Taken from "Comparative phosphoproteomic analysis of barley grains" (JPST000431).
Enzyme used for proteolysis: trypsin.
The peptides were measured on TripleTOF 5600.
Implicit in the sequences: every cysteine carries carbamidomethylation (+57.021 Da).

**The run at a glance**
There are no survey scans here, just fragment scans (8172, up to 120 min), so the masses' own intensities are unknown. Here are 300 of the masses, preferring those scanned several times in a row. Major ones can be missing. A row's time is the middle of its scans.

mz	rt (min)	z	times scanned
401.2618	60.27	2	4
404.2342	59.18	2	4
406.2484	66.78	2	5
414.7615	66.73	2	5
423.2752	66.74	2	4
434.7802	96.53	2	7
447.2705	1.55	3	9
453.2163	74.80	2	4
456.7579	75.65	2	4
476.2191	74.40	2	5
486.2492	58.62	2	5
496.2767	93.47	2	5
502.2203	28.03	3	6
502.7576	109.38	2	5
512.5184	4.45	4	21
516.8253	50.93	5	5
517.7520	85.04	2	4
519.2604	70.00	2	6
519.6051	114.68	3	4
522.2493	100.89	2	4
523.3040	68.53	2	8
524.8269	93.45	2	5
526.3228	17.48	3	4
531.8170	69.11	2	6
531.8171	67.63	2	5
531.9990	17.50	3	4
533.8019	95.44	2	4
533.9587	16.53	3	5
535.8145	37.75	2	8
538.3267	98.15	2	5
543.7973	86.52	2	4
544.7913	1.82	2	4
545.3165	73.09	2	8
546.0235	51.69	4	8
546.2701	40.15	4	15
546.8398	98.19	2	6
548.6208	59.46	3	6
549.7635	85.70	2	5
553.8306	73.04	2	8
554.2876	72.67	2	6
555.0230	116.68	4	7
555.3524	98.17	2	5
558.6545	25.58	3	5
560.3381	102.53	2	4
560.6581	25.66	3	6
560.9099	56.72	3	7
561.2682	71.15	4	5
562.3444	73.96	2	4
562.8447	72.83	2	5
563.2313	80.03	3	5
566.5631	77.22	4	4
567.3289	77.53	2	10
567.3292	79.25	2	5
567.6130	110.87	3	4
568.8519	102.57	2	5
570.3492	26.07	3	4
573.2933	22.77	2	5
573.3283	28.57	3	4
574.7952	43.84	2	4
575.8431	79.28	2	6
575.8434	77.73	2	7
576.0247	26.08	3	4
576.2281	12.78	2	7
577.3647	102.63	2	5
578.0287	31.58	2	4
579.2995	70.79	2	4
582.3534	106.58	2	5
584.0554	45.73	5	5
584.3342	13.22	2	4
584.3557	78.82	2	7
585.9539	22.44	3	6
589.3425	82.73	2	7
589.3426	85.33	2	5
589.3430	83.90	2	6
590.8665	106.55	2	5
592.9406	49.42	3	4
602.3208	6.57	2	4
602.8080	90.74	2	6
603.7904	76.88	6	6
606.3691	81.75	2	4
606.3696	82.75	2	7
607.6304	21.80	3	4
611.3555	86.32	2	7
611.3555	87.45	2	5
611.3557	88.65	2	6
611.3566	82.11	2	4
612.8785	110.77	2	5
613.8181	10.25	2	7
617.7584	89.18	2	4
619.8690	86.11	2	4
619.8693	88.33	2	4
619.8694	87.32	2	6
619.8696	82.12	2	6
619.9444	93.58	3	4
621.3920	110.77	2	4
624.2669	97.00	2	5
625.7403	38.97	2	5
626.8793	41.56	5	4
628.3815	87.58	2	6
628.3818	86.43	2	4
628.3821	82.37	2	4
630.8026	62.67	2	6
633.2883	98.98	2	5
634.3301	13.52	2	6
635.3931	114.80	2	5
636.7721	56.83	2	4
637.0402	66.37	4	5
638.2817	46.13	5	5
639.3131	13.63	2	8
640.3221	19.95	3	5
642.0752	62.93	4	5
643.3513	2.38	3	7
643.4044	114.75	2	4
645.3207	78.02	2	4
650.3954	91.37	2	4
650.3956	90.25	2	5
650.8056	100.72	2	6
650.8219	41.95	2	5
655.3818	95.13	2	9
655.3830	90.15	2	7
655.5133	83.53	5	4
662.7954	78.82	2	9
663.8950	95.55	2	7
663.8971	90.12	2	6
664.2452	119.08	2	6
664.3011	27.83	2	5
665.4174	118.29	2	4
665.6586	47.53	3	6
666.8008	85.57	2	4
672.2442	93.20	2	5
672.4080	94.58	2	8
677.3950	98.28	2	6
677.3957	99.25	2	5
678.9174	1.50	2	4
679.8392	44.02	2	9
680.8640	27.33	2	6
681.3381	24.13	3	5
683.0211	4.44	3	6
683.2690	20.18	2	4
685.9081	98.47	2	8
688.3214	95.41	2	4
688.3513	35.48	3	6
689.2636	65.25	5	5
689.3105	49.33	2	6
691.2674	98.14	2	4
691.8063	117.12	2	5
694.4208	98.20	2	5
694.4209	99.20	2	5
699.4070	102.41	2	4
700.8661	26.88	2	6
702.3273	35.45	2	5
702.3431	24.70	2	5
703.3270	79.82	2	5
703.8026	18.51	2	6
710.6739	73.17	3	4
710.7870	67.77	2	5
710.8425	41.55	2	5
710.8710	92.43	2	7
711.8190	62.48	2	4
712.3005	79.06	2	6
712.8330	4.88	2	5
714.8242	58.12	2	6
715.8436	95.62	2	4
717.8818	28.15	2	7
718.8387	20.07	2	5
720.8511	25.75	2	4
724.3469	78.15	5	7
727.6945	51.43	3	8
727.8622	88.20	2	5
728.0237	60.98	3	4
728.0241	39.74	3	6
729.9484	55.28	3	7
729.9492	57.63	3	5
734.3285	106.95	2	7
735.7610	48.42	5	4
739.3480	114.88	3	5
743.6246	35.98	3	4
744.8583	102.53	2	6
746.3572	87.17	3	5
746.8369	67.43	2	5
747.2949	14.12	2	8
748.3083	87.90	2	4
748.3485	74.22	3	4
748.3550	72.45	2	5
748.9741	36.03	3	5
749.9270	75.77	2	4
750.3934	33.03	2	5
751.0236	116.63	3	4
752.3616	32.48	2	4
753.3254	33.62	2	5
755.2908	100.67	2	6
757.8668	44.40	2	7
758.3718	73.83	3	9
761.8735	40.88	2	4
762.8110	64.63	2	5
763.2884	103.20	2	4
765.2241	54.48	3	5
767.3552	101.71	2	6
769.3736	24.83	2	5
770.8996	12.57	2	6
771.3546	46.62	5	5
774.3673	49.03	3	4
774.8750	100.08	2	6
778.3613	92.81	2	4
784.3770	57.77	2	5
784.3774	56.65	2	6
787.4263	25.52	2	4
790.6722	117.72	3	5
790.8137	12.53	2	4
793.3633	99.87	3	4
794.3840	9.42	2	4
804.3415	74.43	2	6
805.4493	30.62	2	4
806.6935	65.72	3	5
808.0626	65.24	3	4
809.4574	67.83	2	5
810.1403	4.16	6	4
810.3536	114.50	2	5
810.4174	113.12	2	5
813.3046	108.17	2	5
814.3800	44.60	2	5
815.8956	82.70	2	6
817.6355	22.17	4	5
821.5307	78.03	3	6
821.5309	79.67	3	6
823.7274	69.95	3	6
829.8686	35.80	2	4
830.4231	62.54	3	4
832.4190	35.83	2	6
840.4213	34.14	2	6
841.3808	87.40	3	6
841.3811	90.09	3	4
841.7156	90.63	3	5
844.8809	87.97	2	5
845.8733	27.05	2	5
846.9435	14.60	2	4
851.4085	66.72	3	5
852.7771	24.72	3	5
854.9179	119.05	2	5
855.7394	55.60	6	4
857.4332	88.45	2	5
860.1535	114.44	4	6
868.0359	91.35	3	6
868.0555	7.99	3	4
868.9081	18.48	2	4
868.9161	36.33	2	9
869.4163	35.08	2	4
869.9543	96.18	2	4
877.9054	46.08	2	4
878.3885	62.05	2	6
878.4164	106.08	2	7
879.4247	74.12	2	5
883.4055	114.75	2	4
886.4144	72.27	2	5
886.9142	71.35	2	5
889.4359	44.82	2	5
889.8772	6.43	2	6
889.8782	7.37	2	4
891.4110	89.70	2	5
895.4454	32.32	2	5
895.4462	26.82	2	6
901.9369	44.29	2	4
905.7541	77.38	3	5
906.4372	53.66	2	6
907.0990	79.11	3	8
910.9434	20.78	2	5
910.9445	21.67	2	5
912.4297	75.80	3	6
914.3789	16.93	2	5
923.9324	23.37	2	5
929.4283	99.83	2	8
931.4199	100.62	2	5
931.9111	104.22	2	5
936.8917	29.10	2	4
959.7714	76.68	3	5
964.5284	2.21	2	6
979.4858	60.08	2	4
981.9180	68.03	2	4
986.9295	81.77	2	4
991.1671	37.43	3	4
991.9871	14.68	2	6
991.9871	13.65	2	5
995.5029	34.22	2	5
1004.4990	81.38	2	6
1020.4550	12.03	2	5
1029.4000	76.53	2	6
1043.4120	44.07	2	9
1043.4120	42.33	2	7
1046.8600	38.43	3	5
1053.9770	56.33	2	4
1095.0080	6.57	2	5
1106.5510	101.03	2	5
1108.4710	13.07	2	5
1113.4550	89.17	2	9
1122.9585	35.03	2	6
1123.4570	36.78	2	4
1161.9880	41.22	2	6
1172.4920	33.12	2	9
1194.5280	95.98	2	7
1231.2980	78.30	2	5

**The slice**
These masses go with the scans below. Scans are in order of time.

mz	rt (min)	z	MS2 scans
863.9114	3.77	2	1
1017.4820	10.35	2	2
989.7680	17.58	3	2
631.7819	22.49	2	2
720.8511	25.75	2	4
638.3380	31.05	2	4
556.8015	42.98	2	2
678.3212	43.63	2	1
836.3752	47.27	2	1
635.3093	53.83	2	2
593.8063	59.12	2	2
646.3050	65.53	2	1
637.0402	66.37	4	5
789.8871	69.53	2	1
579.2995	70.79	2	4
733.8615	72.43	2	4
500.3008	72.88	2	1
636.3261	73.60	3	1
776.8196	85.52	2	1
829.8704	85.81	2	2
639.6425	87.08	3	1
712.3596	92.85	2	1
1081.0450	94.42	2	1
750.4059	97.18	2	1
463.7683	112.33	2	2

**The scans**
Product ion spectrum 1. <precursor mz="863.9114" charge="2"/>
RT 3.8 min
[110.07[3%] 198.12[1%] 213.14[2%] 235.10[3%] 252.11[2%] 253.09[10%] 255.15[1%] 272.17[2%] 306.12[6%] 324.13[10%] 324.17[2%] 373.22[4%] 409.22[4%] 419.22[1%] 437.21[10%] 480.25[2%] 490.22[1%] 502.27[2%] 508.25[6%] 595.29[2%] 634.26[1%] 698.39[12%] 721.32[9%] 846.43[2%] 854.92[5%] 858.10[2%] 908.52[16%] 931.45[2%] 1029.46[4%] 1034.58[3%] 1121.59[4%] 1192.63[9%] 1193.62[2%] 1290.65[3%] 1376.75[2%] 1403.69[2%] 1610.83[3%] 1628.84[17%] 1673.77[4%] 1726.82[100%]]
Proposed peptide: HDAIASGS[+79.9663]PLPVETPR (confident)
Peaks accounted for:
272.17 → y2
373.22 → y3
502.27 → y4
698.39 → y6
908.52 → y8
1403.69 → y13
253.09 → b2
324.13 → b3
437.21 → b4
508.25 → b5
595.29 → b6
1029.46 → b10
1034.58 → y10-H3PO4
1121.59 → y11-H3PO4
1192.63 → y12-H3PO4
1376.75 → y14-H3PO4
306.12 → b3-H2O
721.32 → b8-H3PO4
931.45 → b10-H3PO4
409.22 → a4
1726.82 → precursor
110.07 → H immonium

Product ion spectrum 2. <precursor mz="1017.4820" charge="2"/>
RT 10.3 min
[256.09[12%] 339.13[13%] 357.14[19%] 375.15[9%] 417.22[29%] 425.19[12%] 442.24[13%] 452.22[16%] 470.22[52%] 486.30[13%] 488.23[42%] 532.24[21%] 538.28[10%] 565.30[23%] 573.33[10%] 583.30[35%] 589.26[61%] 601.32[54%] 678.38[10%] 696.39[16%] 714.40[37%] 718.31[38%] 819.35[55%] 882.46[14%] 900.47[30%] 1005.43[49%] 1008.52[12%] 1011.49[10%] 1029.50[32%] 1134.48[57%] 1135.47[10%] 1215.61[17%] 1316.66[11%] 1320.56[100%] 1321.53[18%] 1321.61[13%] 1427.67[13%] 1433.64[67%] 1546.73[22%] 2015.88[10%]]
Proposed peptide: DGTTLILWEWTEGDNQR (confident)
Peaks accounted for:
417.22 → y3
532.24 → y4
589.26 → y5
718.31 → y6
819.35 → y7
1005.43 → y8
1134.48 → y9
1320.56 → y10
1433.64 → y11
1546.73 → y12
375.15 → b4
488.23 → b5
601.32 → b6
714.40 → b7
900.47 → b8
1215.61 → b10
1316.66 → b11
256.09 → b3-H2O
357.14 → b4-H2O
470.22 → b5-H2O
583.30 → b6-H2O
696.39 → b7-H2O
882.46 → b8-H2O
1427.67 → b12-H2O

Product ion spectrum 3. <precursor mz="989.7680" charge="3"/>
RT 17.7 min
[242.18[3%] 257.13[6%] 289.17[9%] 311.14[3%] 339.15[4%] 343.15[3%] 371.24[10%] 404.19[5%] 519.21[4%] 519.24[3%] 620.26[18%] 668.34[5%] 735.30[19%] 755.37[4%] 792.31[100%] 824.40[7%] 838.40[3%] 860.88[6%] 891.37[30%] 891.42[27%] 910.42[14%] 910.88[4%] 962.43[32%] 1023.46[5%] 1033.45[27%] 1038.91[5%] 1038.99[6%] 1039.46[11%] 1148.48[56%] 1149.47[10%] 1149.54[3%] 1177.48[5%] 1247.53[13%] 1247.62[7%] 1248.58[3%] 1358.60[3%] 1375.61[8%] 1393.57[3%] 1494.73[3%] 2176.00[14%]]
Proposed peptide: KIEPEASS[+79.9663]PSASEAQQVDAAVGDTDDNR (leaning); else KIEPEAS[+79.9663]SPSASEAQQVDAAVGDTDDNR (doubtful)
These differ only in where the modification sits.
Peaks accounted for under the best match:
289.17 → y2
404.19 → y3
620.26 → y5
735.30 → y6
792.31 → y7
891.37 → y8
962.43 → y9
1033.45 → y10
1148.48 → y11
1247.53 → y12
1375.61 → y13
1023.46 → y20++
242.18 → b2
371.24 → b3
1393.57 → b13
860.88 → b16++
910.42 → b17++
2176.00 → b21
1358.60 → y13-NH3
1177.48 → y23-NH3++
824.40 → b8-H3PO4
1494.73 → b15-H3PO4
257.13 → QQ internal

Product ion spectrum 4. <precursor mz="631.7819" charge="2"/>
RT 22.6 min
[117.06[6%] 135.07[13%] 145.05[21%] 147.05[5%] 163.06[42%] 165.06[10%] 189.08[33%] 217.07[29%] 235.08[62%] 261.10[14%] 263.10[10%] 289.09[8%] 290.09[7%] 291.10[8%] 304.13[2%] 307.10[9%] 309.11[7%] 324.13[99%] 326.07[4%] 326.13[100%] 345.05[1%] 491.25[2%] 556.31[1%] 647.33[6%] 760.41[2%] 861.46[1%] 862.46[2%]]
Proposed peptide: S[+79.9663]YATLGVGGMAR (fairly confident)
Peaks accounted for:
491.25 → y5
647.33 → y7
760.41 → y8
861.46 → y9
304.13 → b3-H3PO4

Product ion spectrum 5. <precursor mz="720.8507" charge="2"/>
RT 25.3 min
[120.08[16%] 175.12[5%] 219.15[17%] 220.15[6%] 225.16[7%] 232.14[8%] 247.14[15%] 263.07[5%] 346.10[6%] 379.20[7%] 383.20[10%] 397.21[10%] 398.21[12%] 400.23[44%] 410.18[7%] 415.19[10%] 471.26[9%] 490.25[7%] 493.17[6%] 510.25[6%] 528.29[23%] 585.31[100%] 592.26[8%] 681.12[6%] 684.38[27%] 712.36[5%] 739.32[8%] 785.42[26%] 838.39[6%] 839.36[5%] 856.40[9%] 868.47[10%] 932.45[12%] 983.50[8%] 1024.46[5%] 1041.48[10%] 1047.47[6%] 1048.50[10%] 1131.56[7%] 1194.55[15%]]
Proposed peptide: VFFDM[+15.9949]TVGGAPAGR (confident)
Peaks accounted for:
175.12 → y1
232.14 → y2
400.23 → y4
471.26 → y5
528.29 → y6
585.31 → y7
684.38 → y8
785.42 → y9
932.45 → y10
1047.47 → y11
1194.55 → y12
247.14 → b2
856.40 → b7
1041.48 → b10
383.20 → y4-NH3
868.47 → y10-CH4SO
739.32 → b6-H2O
838.39 → b7-H2O
219.15 → a2
263.07 → DM[+15.9949] internal
120.08 → F immonium

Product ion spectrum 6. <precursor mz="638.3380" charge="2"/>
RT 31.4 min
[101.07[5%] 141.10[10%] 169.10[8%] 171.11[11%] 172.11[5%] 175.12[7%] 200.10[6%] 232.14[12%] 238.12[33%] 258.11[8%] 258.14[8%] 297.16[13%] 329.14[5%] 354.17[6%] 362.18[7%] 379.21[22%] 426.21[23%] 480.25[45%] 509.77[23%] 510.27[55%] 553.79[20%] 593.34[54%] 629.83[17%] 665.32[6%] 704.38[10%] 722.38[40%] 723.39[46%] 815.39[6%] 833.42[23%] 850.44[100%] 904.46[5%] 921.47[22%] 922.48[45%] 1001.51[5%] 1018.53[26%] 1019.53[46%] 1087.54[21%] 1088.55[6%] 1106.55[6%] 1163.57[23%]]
Proposed peptide: LGSPAQELTFGR (confident)
Peaks accounted for:
175.12 → y1
232.14 → y2
379.21 → y3
480.25 → y4
593.34 → y5
722.38 → y6
850.44 → y7
921.47 → y8
1018.53 → y9
509.77 → y9++
171.11 → b2
258.14 → b3
362.18 → y3-NH3
704.38 → y6-H2O
833.42 → y7-NH3
904.46 → y8-NH3
1001.51 → y9-NH3
1087.54 → y10-H2O
1088.55 → y10-NH3
665.32 → b7-H2O
629.83 → precursor-NH3++
169.10 → PA internal
200.10 → AQ internal
258.11 → QE internal
297.16 → PAQ internal
329.14 → AQE internal
101.07 → Q immonium

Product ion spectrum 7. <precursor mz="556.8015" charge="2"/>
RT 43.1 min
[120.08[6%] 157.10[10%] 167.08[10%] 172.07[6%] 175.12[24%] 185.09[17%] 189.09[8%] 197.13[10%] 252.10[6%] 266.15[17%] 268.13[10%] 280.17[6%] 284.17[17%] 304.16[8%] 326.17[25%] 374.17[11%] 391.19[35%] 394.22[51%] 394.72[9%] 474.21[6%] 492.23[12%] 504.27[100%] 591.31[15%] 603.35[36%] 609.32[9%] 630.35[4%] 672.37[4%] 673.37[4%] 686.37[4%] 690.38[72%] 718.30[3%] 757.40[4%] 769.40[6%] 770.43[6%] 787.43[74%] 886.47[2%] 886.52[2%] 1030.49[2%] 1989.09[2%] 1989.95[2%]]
Proposed peptide: [-17.0265]-QITPSVLSER (confident)
Peaks accounted for:
175.12 → y1
304.16 → y2
391.19 → y3
504.27 → y4
603.35 → y5
690.38 → y6
787.43 → y7
394.22 → y7++
326.17 → b3
609.32 → b6
374.17 → y3-NH3
672.37 → y6-H2O
591.31 → b6-H2O
197.13 → a2

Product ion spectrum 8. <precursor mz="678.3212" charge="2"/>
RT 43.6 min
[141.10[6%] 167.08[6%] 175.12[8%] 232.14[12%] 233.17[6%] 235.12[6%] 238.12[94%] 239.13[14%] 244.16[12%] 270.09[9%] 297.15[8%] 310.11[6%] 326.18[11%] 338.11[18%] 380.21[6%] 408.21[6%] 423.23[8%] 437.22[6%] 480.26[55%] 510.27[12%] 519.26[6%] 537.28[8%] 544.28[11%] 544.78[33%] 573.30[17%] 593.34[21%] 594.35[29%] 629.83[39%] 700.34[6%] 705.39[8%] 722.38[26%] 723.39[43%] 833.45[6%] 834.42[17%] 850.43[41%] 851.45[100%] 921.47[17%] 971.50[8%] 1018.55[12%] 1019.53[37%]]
Compared with scan 6, the neutral mass is about 79.97 Da heavier. Recurring here: scan 6's y2, y4, y5, y6, y7 and y8. Shifted by that mass: scan 6's b3 to 338.11.
Proposed peptide: LGS[+79.9663]PAQELTFGR (confident)
Peaks accounted for:
232.14 → y2
480.26 → y4
593.34 → y5
722.38 → y6
850.43 → y7
921.47 → y8
338.11 → b3
544.28 → y10-H3PO4++
408.21 → b5-H3PO4
297.15 → PAQ internal

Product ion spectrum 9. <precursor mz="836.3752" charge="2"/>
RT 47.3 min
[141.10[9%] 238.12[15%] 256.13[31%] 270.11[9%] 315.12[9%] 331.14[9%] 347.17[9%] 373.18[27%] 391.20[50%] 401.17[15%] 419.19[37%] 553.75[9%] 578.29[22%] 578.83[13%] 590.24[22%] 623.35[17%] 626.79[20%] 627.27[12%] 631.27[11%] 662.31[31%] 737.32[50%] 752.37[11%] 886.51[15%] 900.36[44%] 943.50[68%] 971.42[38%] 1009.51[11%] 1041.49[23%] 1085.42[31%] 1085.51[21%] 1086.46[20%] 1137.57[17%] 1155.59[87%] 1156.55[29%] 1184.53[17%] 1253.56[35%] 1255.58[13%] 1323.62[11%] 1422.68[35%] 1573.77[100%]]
Proposed peptide: APSYPDGPPSLTFS[+79.9663]R (tentative); else APSYPDGPPS[+79.9663]LTFSR (doubtful); else APSYPDGPPSLT[+79.9663]FSR (doubtful)
These differ only in where the modification sits.
Peaks accounted for under the best match:
590.24 → y4
1041.49 → y9
1253.56 → y11
256.13 → b3
419.19 → b4
631.27 → b6
943.50 → y9-H3PO4
1155.59 → y11-H3PO4
578.29 → y11-H3PO4++
238.12 → b3-H2O
401.17 → b4-H2O
141.10 → a2
391.20 → a4

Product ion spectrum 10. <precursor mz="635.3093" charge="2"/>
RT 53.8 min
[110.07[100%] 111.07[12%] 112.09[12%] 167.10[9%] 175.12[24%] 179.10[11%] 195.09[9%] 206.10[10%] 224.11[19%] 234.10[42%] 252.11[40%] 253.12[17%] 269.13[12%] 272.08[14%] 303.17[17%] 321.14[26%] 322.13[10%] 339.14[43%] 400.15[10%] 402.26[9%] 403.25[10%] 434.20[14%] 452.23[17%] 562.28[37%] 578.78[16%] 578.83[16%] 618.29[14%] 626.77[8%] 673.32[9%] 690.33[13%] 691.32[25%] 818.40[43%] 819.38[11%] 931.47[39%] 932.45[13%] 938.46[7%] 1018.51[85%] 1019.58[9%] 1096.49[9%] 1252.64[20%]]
Proposed peptide: GGHSLQQCVQR (confident)
Peaks accounted for:
175.12 → y1
303.17 → y2
562.28 → y4
690.33 → y5
818.40 → y6
931.47 → y7
1018.51 → y8
252.11 → b3
339.14 → b4
452.23 → b5
673.32 → y5-NH3
234.10 → b3-H2O
321.14 → b4-H2O
691.32 → b7-NH3
224.11 → a3
110.07 → H immonium
112.09 → R-NH3 immonium

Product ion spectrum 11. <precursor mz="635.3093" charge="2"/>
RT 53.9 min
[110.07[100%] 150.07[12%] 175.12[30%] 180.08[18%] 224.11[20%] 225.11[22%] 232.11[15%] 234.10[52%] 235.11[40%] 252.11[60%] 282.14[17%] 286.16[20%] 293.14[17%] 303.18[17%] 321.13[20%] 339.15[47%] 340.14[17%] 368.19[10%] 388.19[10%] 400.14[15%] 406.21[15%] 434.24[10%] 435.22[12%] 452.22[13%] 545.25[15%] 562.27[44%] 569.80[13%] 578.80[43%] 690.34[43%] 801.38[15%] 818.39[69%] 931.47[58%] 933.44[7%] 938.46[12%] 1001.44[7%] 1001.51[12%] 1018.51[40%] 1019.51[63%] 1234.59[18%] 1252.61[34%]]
The same precursor as scan 10 and at about the same time. Shared peaks include that scan's b5, y1, y2, y4, y5, y6, y7 and y8.
Proposed peptide: GGHSLQQCVQR (confident)
Peaks accounted for:
175.12 → y1
303.18 → y2
562.27 → y4
690.34 → y5
818.39 → y6
931.47 → y7
1018.51 → y8
252.11 → b3
452.22 → b5
545.25 → y4-NH3
801.38 → y6-NH3
234.10 → b3-H2O
321.13 → b4-H2O
224.11 → a3
110.07 → H immonium

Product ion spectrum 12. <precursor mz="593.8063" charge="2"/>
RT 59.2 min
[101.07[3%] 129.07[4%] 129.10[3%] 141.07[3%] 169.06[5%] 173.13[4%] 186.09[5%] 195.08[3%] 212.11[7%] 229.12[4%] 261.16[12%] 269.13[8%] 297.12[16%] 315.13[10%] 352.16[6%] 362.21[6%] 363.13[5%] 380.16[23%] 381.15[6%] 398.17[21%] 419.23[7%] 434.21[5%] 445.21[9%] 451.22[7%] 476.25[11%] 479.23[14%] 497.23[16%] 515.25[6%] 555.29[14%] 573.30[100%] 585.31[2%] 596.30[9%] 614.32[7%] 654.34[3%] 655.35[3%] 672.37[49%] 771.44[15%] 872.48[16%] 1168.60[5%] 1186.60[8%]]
Proposed peptide: EGQTVVPGGTGGK (confident)
Peaks accounted for:
261.16 → y3
362.21 → y4
419.23 → y5
476.25 → y6
573.30 → y7
672.37 → y8
771.44 → y9
872.48 → y10
315.13 → b3
515.25 → b5
614.32 → b6
129.10 → y1-H2O
555.29 → y7-H2O
655.35 → y8-NH3
169.06 → b2-H2O
297.12 → b3-H2O
398.17 → b4-H2O
497.23 → b5-H2O
596.30 → b6-H2O
1186.60 → precursor
186.09 → GQ internal
101.07 → Q immonium

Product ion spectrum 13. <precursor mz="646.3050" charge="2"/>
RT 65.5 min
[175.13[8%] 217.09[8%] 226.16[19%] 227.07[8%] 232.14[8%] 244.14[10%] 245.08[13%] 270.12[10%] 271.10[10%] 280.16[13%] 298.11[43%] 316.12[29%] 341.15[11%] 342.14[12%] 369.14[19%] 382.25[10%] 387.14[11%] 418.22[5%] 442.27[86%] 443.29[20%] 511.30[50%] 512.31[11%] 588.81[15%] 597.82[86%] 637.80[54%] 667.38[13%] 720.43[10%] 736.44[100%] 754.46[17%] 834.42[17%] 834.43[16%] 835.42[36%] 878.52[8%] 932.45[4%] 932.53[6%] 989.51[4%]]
Proposed peptide: EDAAAPKS[+79.9663]PLGR (confident)
Peaks accounted for:
232.14 → y2
442.27 → y4
834.42 → y7
245.08 → b2
316.12 → b3
387.14 → b4
511.30 → y5-H3PO4
736.44 → y7-H3PO4
878.52 → y9-H3PO4
227.07 → b2-H2O
298.11 → b3-H2O
369.14 → b4-H2O
637.80 → precursor-NH3++

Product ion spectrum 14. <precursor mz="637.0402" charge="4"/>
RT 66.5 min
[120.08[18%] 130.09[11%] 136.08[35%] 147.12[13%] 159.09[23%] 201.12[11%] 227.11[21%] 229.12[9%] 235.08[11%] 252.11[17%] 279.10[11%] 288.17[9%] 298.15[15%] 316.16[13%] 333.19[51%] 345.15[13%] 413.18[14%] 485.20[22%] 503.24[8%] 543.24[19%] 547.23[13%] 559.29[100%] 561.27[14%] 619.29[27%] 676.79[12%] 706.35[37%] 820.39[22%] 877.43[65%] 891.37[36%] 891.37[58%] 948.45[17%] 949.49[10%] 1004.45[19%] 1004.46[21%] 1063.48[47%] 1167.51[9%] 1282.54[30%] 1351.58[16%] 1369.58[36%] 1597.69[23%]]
Proposed peptide: NHSHATQDLYDSIDAGNFPEWK (confident)
Peaks accounted for:
147.12 → y1
333.19 → y2
559.29 → y4
706.35 → y5
820.39 → y6
877.43 → y7
948.45 → y8
1063.48 → y9
252.11 → b2
547.23 → b5
891.37 → b8
1004.46 → b9
1167.51 → b10
1282.54 → b11
1369.58 → b12
1597.69 → b14
130.09 → y1-NH3
316.16 → y2-NH3
235.08 → b2-NH3
1351.58 → b12-H2O
676.79 → b12-NH3++
201.12 → SI internal
229.12 → DL internal
413.18 → PEW internal
120.08 → F immonium
136.08 → Y immonium
159.09 → W immonium

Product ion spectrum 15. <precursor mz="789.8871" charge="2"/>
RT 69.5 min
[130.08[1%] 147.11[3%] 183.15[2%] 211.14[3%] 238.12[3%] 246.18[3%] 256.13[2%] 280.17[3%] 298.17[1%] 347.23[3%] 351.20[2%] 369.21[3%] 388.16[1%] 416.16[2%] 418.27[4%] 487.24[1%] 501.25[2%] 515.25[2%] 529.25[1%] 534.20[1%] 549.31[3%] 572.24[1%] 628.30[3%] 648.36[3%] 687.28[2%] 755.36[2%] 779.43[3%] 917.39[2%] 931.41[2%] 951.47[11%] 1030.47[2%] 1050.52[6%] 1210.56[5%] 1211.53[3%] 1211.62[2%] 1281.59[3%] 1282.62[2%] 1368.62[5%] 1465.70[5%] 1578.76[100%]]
Proposed peptide: LPSACVGDMVMATVK (confident)
Peaks accounted for:
147.11 → y1
246.18 → y2
347.23 → y3
418.27 → y4
549.31 → y5
648.36 → y6
779.43 → y7
951.47 → y9
1050.52 → y10
1210.56 → y11
1281.59 → y12
1368.62 → y13
1465.70 → y14
211.14 → b2
298.17 → b3
369.21 → b4
529.25 → b5
628.30 → b6
931.41 → b9
1030.47 → b10
130.08 → y1-NH3
280.17 → b3-H2O
351.20 → b4-H2O
183.15 → a2
501.25 → a5
1578.76 → precursor
416.16 → PSAC internal

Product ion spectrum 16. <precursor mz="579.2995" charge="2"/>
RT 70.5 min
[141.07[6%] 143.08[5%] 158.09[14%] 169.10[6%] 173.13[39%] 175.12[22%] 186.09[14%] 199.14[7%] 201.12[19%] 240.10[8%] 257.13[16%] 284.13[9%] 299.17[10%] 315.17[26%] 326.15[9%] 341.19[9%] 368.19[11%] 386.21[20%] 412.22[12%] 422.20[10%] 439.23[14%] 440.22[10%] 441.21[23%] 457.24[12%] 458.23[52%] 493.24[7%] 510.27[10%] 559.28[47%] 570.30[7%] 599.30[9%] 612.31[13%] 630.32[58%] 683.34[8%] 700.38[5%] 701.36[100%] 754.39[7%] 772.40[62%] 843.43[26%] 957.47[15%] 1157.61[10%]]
Proposed peptide: SLNAAAATPADR (confident)
Peaks accounted for:
175.12 → y1
458.23 → y4
559.28 → y5
630.32 → y6
701.36 → y7
772.40 → y8
843.43 → y9
957.47 → y10
201.12 → b2
315.17 → b3
386.21 → b4
457.24 → b5
599.30 → b7
158.09 → y1-NH3
441.21 → y4-NH3
612.31 → y6-H2O
754.39 → y8-H2O
368.19 → b4-H2O
439.23 → b5-H2O
440.22 → b5-NH3
510.27 → b6-H2O
683.34 → b8-NH3
173.13 → a2
570.30 → precursor-H2O++
169.10 → PA internal
186.09 → NA internal
257.13 → NAA internal

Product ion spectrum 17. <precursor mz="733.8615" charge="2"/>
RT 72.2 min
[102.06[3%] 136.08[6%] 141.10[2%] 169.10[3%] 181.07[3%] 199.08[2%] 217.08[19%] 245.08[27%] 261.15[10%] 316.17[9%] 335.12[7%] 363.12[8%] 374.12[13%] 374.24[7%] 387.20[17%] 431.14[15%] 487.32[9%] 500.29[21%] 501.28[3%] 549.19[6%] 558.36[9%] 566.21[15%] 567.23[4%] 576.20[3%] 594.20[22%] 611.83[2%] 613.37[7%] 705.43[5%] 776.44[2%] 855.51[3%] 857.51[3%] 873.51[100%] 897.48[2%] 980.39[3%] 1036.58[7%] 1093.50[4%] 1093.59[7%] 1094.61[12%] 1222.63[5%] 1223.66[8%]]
Proposed peptide: DEEGYPAFALINK (confident)
Peaks accounted for:
261.15 → y2
374.24 → y3
487.32 → y4
558.36 → y5
705.43 → y6
873.51 → y8
1036.58 → y9
1093.59 → y10
1222.63 → y11
611.83 → y11++
245.08 → b2
374.12 → b3
431.14 → b4
594.20 → b5
980.39 → b9
1093.50 → b10
576.20 → b5-H2O
217.08 → a2
566.21 → a5
500.29 → PAFAL internal
613.37 → PAFALI internal
136.08 → Y immonium

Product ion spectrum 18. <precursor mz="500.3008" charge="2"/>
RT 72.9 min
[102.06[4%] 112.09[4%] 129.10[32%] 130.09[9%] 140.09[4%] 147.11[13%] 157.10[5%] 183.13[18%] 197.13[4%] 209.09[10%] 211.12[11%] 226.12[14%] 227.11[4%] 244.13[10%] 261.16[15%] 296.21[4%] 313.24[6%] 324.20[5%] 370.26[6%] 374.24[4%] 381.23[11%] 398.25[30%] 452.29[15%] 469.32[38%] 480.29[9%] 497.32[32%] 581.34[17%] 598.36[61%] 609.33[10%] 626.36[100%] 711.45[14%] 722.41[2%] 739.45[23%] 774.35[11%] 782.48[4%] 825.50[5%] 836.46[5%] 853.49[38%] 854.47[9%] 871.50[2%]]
Proposed peptide: RAIGVEINK (confident)
Peaks accounted for:
147.11 → y1
261.16 → y2
374.24 → y3
398.25 → b4
497.32 → b5
626.36 → b6
739.45 → b7
853.49 → b8
130.09 → y1-NH3
244.13 → y2-NH3
211.12 → b2-NH3
324.20 → b3-NH3
381.23 → b4-NH3
480.29 → b5-NH3
609.33 → b6-NH3
722.41 → b7-NH3
836.46 → b8-NH3
313.24 → a3
370.26 → a4
469.32 → a5
598.36 → a6
711.45 → a7

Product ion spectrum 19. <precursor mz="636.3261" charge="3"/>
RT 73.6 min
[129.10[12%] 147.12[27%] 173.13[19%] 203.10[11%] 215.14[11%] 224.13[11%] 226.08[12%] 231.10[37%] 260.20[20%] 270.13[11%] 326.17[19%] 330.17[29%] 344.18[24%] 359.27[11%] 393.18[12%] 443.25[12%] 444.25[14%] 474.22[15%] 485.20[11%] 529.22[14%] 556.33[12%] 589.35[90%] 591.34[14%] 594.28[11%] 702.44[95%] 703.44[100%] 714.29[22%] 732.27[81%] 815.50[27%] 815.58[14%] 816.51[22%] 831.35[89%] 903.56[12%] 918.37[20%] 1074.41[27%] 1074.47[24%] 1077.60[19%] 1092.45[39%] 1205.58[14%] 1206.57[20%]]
Proposed peptide: DDERESVSSSILTEVIK (confident)
Peaks accounted for:
260.20 → y2
359.27 → y3
589.35 → y5
702.44 → y6
732.27 → b6
831.35 → b7
918.37 → b8
1092.45 → b10
215.14 → LT internal
326.17 → LTE-H2O internal
344.18 → LTE internal
443.25 → LTEV internal

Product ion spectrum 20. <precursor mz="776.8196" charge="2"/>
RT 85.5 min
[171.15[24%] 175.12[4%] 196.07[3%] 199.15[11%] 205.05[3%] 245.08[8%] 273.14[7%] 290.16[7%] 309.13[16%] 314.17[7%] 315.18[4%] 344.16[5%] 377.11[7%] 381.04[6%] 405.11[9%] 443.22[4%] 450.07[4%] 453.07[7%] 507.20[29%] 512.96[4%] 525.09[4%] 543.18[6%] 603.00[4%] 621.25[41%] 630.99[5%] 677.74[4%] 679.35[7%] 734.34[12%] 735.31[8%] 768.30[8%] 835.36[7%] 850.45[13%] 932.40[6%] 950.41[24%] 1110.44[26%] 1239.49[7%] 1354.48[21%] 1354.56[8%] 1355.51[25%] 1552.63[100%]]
Proposed peptide: VVDECDTLNGCDR (confident)
Peaks accounted for:
175.12 → y1
507.20 → y4
621.25 → y5
734.34 → y6
835.36 → y7
950.41 → y8
1110.44 → y9
1239.49 → y10
1354.48 → y11
677.74 → y11++
199.15 → b2
314.17 → b3
443.22 → b4
932.40 → b8
171.15 → a2
768.30 → precursor-NH3++
245.08 → DE internal
405.11 → DEC internal

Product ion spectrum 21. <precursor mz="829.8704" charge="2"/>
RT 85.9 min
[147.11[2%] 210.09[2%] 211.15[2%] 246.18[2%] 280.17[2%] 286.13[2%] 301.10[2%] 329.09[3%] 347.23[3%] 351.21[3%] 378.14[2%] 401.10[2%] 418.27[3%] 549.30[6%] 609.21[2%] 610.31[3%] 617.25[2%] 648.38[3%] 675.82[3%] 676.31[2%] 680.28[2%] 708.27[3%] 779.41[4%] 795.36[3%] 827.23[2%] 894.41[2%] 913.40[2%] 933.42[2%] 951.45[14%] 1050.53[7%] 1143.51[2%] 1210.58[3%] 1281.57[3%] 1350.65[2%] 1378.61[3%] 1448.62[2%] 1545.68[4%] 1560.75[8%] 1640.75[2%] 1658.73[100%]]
Compared with scan 15, this peptide measures about 79.97 Da heavier. Recurring here: that scan's y2, y3, y4, y5, y7, y9, y10 and y11. Moved by the same mass: scan 15's b3 to 378.14, b5 to 609.21, b6 to 708.27.
Proposed peptide: LPS[+79.9663]ACVGDMVMATVK (confident)
Peaks accounted for:
147.11 → y1
246.18 → y2
347.23 → y3
418.27 → y4
549.30 → y5
648.38 → y6
779.41 → y7
951.45 → y9
1050.53 → y10
1210.58 → y11
1448.62 → y13
211.15 → b2
378.14 → b3
609.21 → b5
708.27 → b6
675.82 → y13-H3PO4++
280.17 → b3-H3PO4
610.31 → b6-H3PO4
913.40 → b9-H3PO4
1143.51 → b11-H3PO4
680.28 → a6
1658.73 → precursor

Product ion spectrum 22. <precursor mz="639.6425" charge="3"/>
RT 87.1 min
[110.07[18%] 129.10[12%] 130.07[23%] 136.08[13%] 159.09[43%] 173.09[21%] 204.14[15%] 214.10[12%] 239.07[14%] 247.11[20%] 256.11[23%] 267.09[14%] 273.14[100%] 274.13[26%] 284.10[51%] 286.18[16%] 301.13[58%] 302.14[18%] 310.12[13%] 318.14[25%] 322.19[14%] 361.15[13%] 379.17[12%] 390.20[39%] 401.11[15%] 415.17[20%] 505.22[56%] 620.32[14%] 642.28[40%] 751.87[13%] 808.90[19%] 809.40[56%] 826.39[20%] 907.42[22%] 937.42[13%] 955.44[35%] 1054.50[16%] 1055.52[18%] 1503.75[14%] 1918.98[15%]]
Proposed peptide: NWNYTALVEAIHN[+0.9840]GEGK (confident)
Peaks accounted for:
204.14 → y2
390.20 → y4
505.22 → y5
642.28 → y6
826.39 → y8
955.44 → y9
1054.50 → y10
751.87 → y14++
808.90 → y15++
301.13 → b2
415.17 → b3
129.10 → y1-H2O
937.42 → y9-H2O
284.10 → b2-NH3
273.14 → a2
322.19 → AIH internal
110.07 → H immonium
136.08 → Y immonium
159.09 → W immonium

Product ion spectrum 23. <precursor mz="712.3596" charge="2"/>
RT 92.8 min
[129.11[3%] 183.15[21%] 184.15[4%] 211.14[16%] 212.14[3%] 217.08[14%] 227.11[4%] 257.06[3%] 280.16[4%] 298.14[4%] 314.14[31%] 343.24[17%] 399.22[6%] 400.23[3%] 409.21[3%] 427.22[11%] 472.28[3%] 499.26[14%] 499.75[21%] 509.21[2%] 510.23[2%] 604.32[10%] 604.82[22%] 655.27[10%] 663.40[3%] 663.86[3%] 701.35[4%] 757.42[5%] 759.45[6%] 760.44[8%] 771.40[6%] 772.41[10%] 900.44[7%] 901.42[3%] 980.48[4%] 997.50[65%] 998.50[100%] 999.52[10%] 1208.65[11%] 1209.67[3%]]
Proposed peptide: SEPIPEANNEPVK (confident)
Peaks accounted for:
343.24 → y3
472.28 → y4
771.40 → y7
900.44 → y8
997.50 → y9
499.26 → y9++
604.32 → y11++
217.08 → b2
314.14 → b3
427.22 → b4
980.48 → y9-NH3
409.21 → b4-H2O
399.22 → a4
298.14 → PEA internal
655.27 → PEANNE internal

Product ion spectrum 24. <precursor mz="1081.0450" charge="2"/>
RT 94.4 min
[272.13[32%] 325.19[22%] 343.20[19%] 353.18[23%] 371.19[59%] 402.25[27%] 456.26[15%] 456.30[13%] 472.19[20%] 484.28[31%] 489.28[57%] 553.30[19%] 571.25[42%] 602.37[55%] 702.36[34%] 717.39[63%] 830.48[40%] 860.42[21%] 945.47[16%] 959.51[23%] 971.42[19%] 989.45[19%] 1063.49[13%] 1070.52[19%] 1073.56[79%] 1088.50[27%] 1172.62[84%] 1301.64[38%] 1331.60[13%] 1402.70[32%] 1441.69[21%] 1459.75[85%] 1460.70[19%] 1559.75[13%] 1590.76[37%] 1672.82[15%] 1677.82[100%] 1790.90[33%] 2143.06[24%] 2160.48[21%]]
Proposed peptide: EAAVISMGTEVNELDLSNIR (confident)
Peaks accounted for:
402.25 → y3
489.28 → y4
602.37 → y5
717.39 → y6
830.48 → y7
959.51 → y8
1073.56 → y9
1172.62 → y10
1402.70 → y12
1459.75 → y13
1590.76 → y14
1677.82 → y15
1790.90 → y16
945.47 → y17++
272.13 → b3
371.19 → b4
484.28 → b5
702.36 → b7
860.42 → b9
989.45 → b10
1331.60 → b13
1559.75 → b15
1672.82 → b16
353.18 → b4-H2O
553.30 → b6-H2O
1070.52 → b11-H2O
343.20 → a4

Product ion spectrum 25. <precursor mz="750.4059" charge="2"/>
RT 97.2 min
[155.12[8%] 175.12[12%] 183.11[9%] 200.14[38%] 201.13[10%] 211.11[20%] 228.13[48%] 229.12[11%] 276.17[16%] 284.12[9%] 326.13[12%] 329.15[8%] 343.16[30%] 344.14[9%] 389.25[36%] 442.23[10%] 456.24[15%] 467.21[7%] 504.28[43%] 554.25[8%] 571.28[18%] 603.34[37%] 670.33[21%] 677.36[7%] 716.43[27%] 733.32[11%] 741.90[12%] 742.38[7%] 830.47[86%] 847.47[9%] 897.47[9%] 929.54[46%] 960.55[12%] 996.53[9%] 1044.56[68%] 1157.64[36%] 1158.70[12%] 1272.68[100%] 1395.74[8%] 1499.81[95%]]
Proposed peptide: NLDLDVNLVN[+0.9840]ITR (confident)
Peaks accounted for:
175.12 → y1
276.17 → y2
389.25 → y3
504.28 → y4
603.34 → y5
716.43 → y6
830.47 → y7
929.54 → y8
1044.56 → y9
1157.64 → y10
1272.68 → y11
228.13 → b2
343.16 → b3
456.24 → b4
571.28 → b5
670.33 → b6
897.47 → b8
996.53 → b9
211.11 → b2-NH3
326.13 → b3-NH3
554.25 → b5-NH3
200.14 → a2
741.90 → precursor-NH3++
1499.81 → precursor
229.12 → LD internal
329.15 → DVN internal
344.14 → DLD internal
442.23 → LDVN internal

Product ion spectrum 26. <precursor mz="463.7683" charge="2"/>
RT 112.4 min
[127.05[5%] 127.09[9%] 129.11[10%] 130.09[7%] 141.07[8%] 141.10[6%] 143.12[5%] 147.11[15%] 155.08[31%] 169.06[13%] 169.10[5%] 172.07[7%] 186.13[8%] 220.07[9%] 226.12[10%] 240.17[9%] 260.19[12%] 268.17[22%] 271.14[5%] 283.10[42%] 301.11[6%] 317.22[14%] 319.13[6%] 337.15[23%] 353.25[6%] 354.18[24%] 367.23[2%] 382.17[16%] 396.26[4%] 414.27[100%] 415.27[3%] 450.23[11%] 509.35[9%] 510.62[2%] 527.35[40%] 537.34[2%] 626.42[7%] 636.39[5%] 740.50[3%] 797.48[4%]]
Proposed peptide: EGNVLPGIK (confident)
Peaks accounted for:
147.11 → y1
260.19 → y2
317.22 → y3
414.27 → y4
527.35 → y5
626.42 → y6
797.48 → y8
301.11 → b3
130.09 → y1-NH3
169.06 → b2-H2O
283.10 → b3-H2O
382.17 → b4-H2O
127.09 → PG-CO internal
155.08 → PG internal
367.23 → VLPG internal

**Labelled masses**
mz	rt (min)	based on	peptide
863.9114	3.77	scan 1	HDAIASGS[+79.9663]PLPVETPR
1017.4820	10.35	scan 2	DGTTLILWEWTEGDNQR
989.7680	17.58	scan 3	KIEPEASS[+79.9663]PSASEAQQVDAAVGDTDDNR (site uncertain)
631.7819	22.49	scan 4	S[+79.9663]YATLGVGGMAR
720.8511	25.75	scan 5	VFFDM[+15.9949]TVGGAPAGR
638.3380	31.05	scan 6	LGSPAQELTFGR
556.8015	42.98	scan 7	[-17.0265]-QITPSVLSER
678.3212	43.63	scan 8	LGS[+79.9663]PAQELTFGR
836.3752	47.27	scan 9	APSYPDGPPSLTFS[+79.9663]R (site uncertain)
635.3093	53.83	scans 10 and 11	GGHSLQQCVQR
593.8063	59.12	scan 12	EGQTVVPGGTGGK
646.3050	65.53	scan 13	EDAAAPKS[+79.9663]PLGR
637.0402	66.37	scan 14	NHSHATQDLYDSIDAGNFPEWK
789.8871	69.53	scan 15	LPSACVGDMVMATVK
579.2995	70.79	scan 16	SLNAAAATPADR
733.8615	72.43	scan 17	DEEGYPAFALINK
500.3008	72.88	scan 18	RAIGVEINK
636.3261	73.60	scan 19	DDERESVSSSILTEVIK
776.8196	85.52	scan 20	VVDECDTLNGCDR
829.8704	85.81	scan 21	LPS[+79.9663]ACVGDMVMATVK
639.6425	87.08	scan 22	NWNYTALVEAIHN[+0.9840]GEGK
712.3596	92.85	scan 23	SEPIPEANNEPVK
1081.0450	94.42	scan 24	EAAVISMGTEVNELDLSNIR
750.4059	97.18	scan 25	NLDLDVNLVN[+0.9840]ITR
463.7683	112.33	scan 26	EGNVLPGIK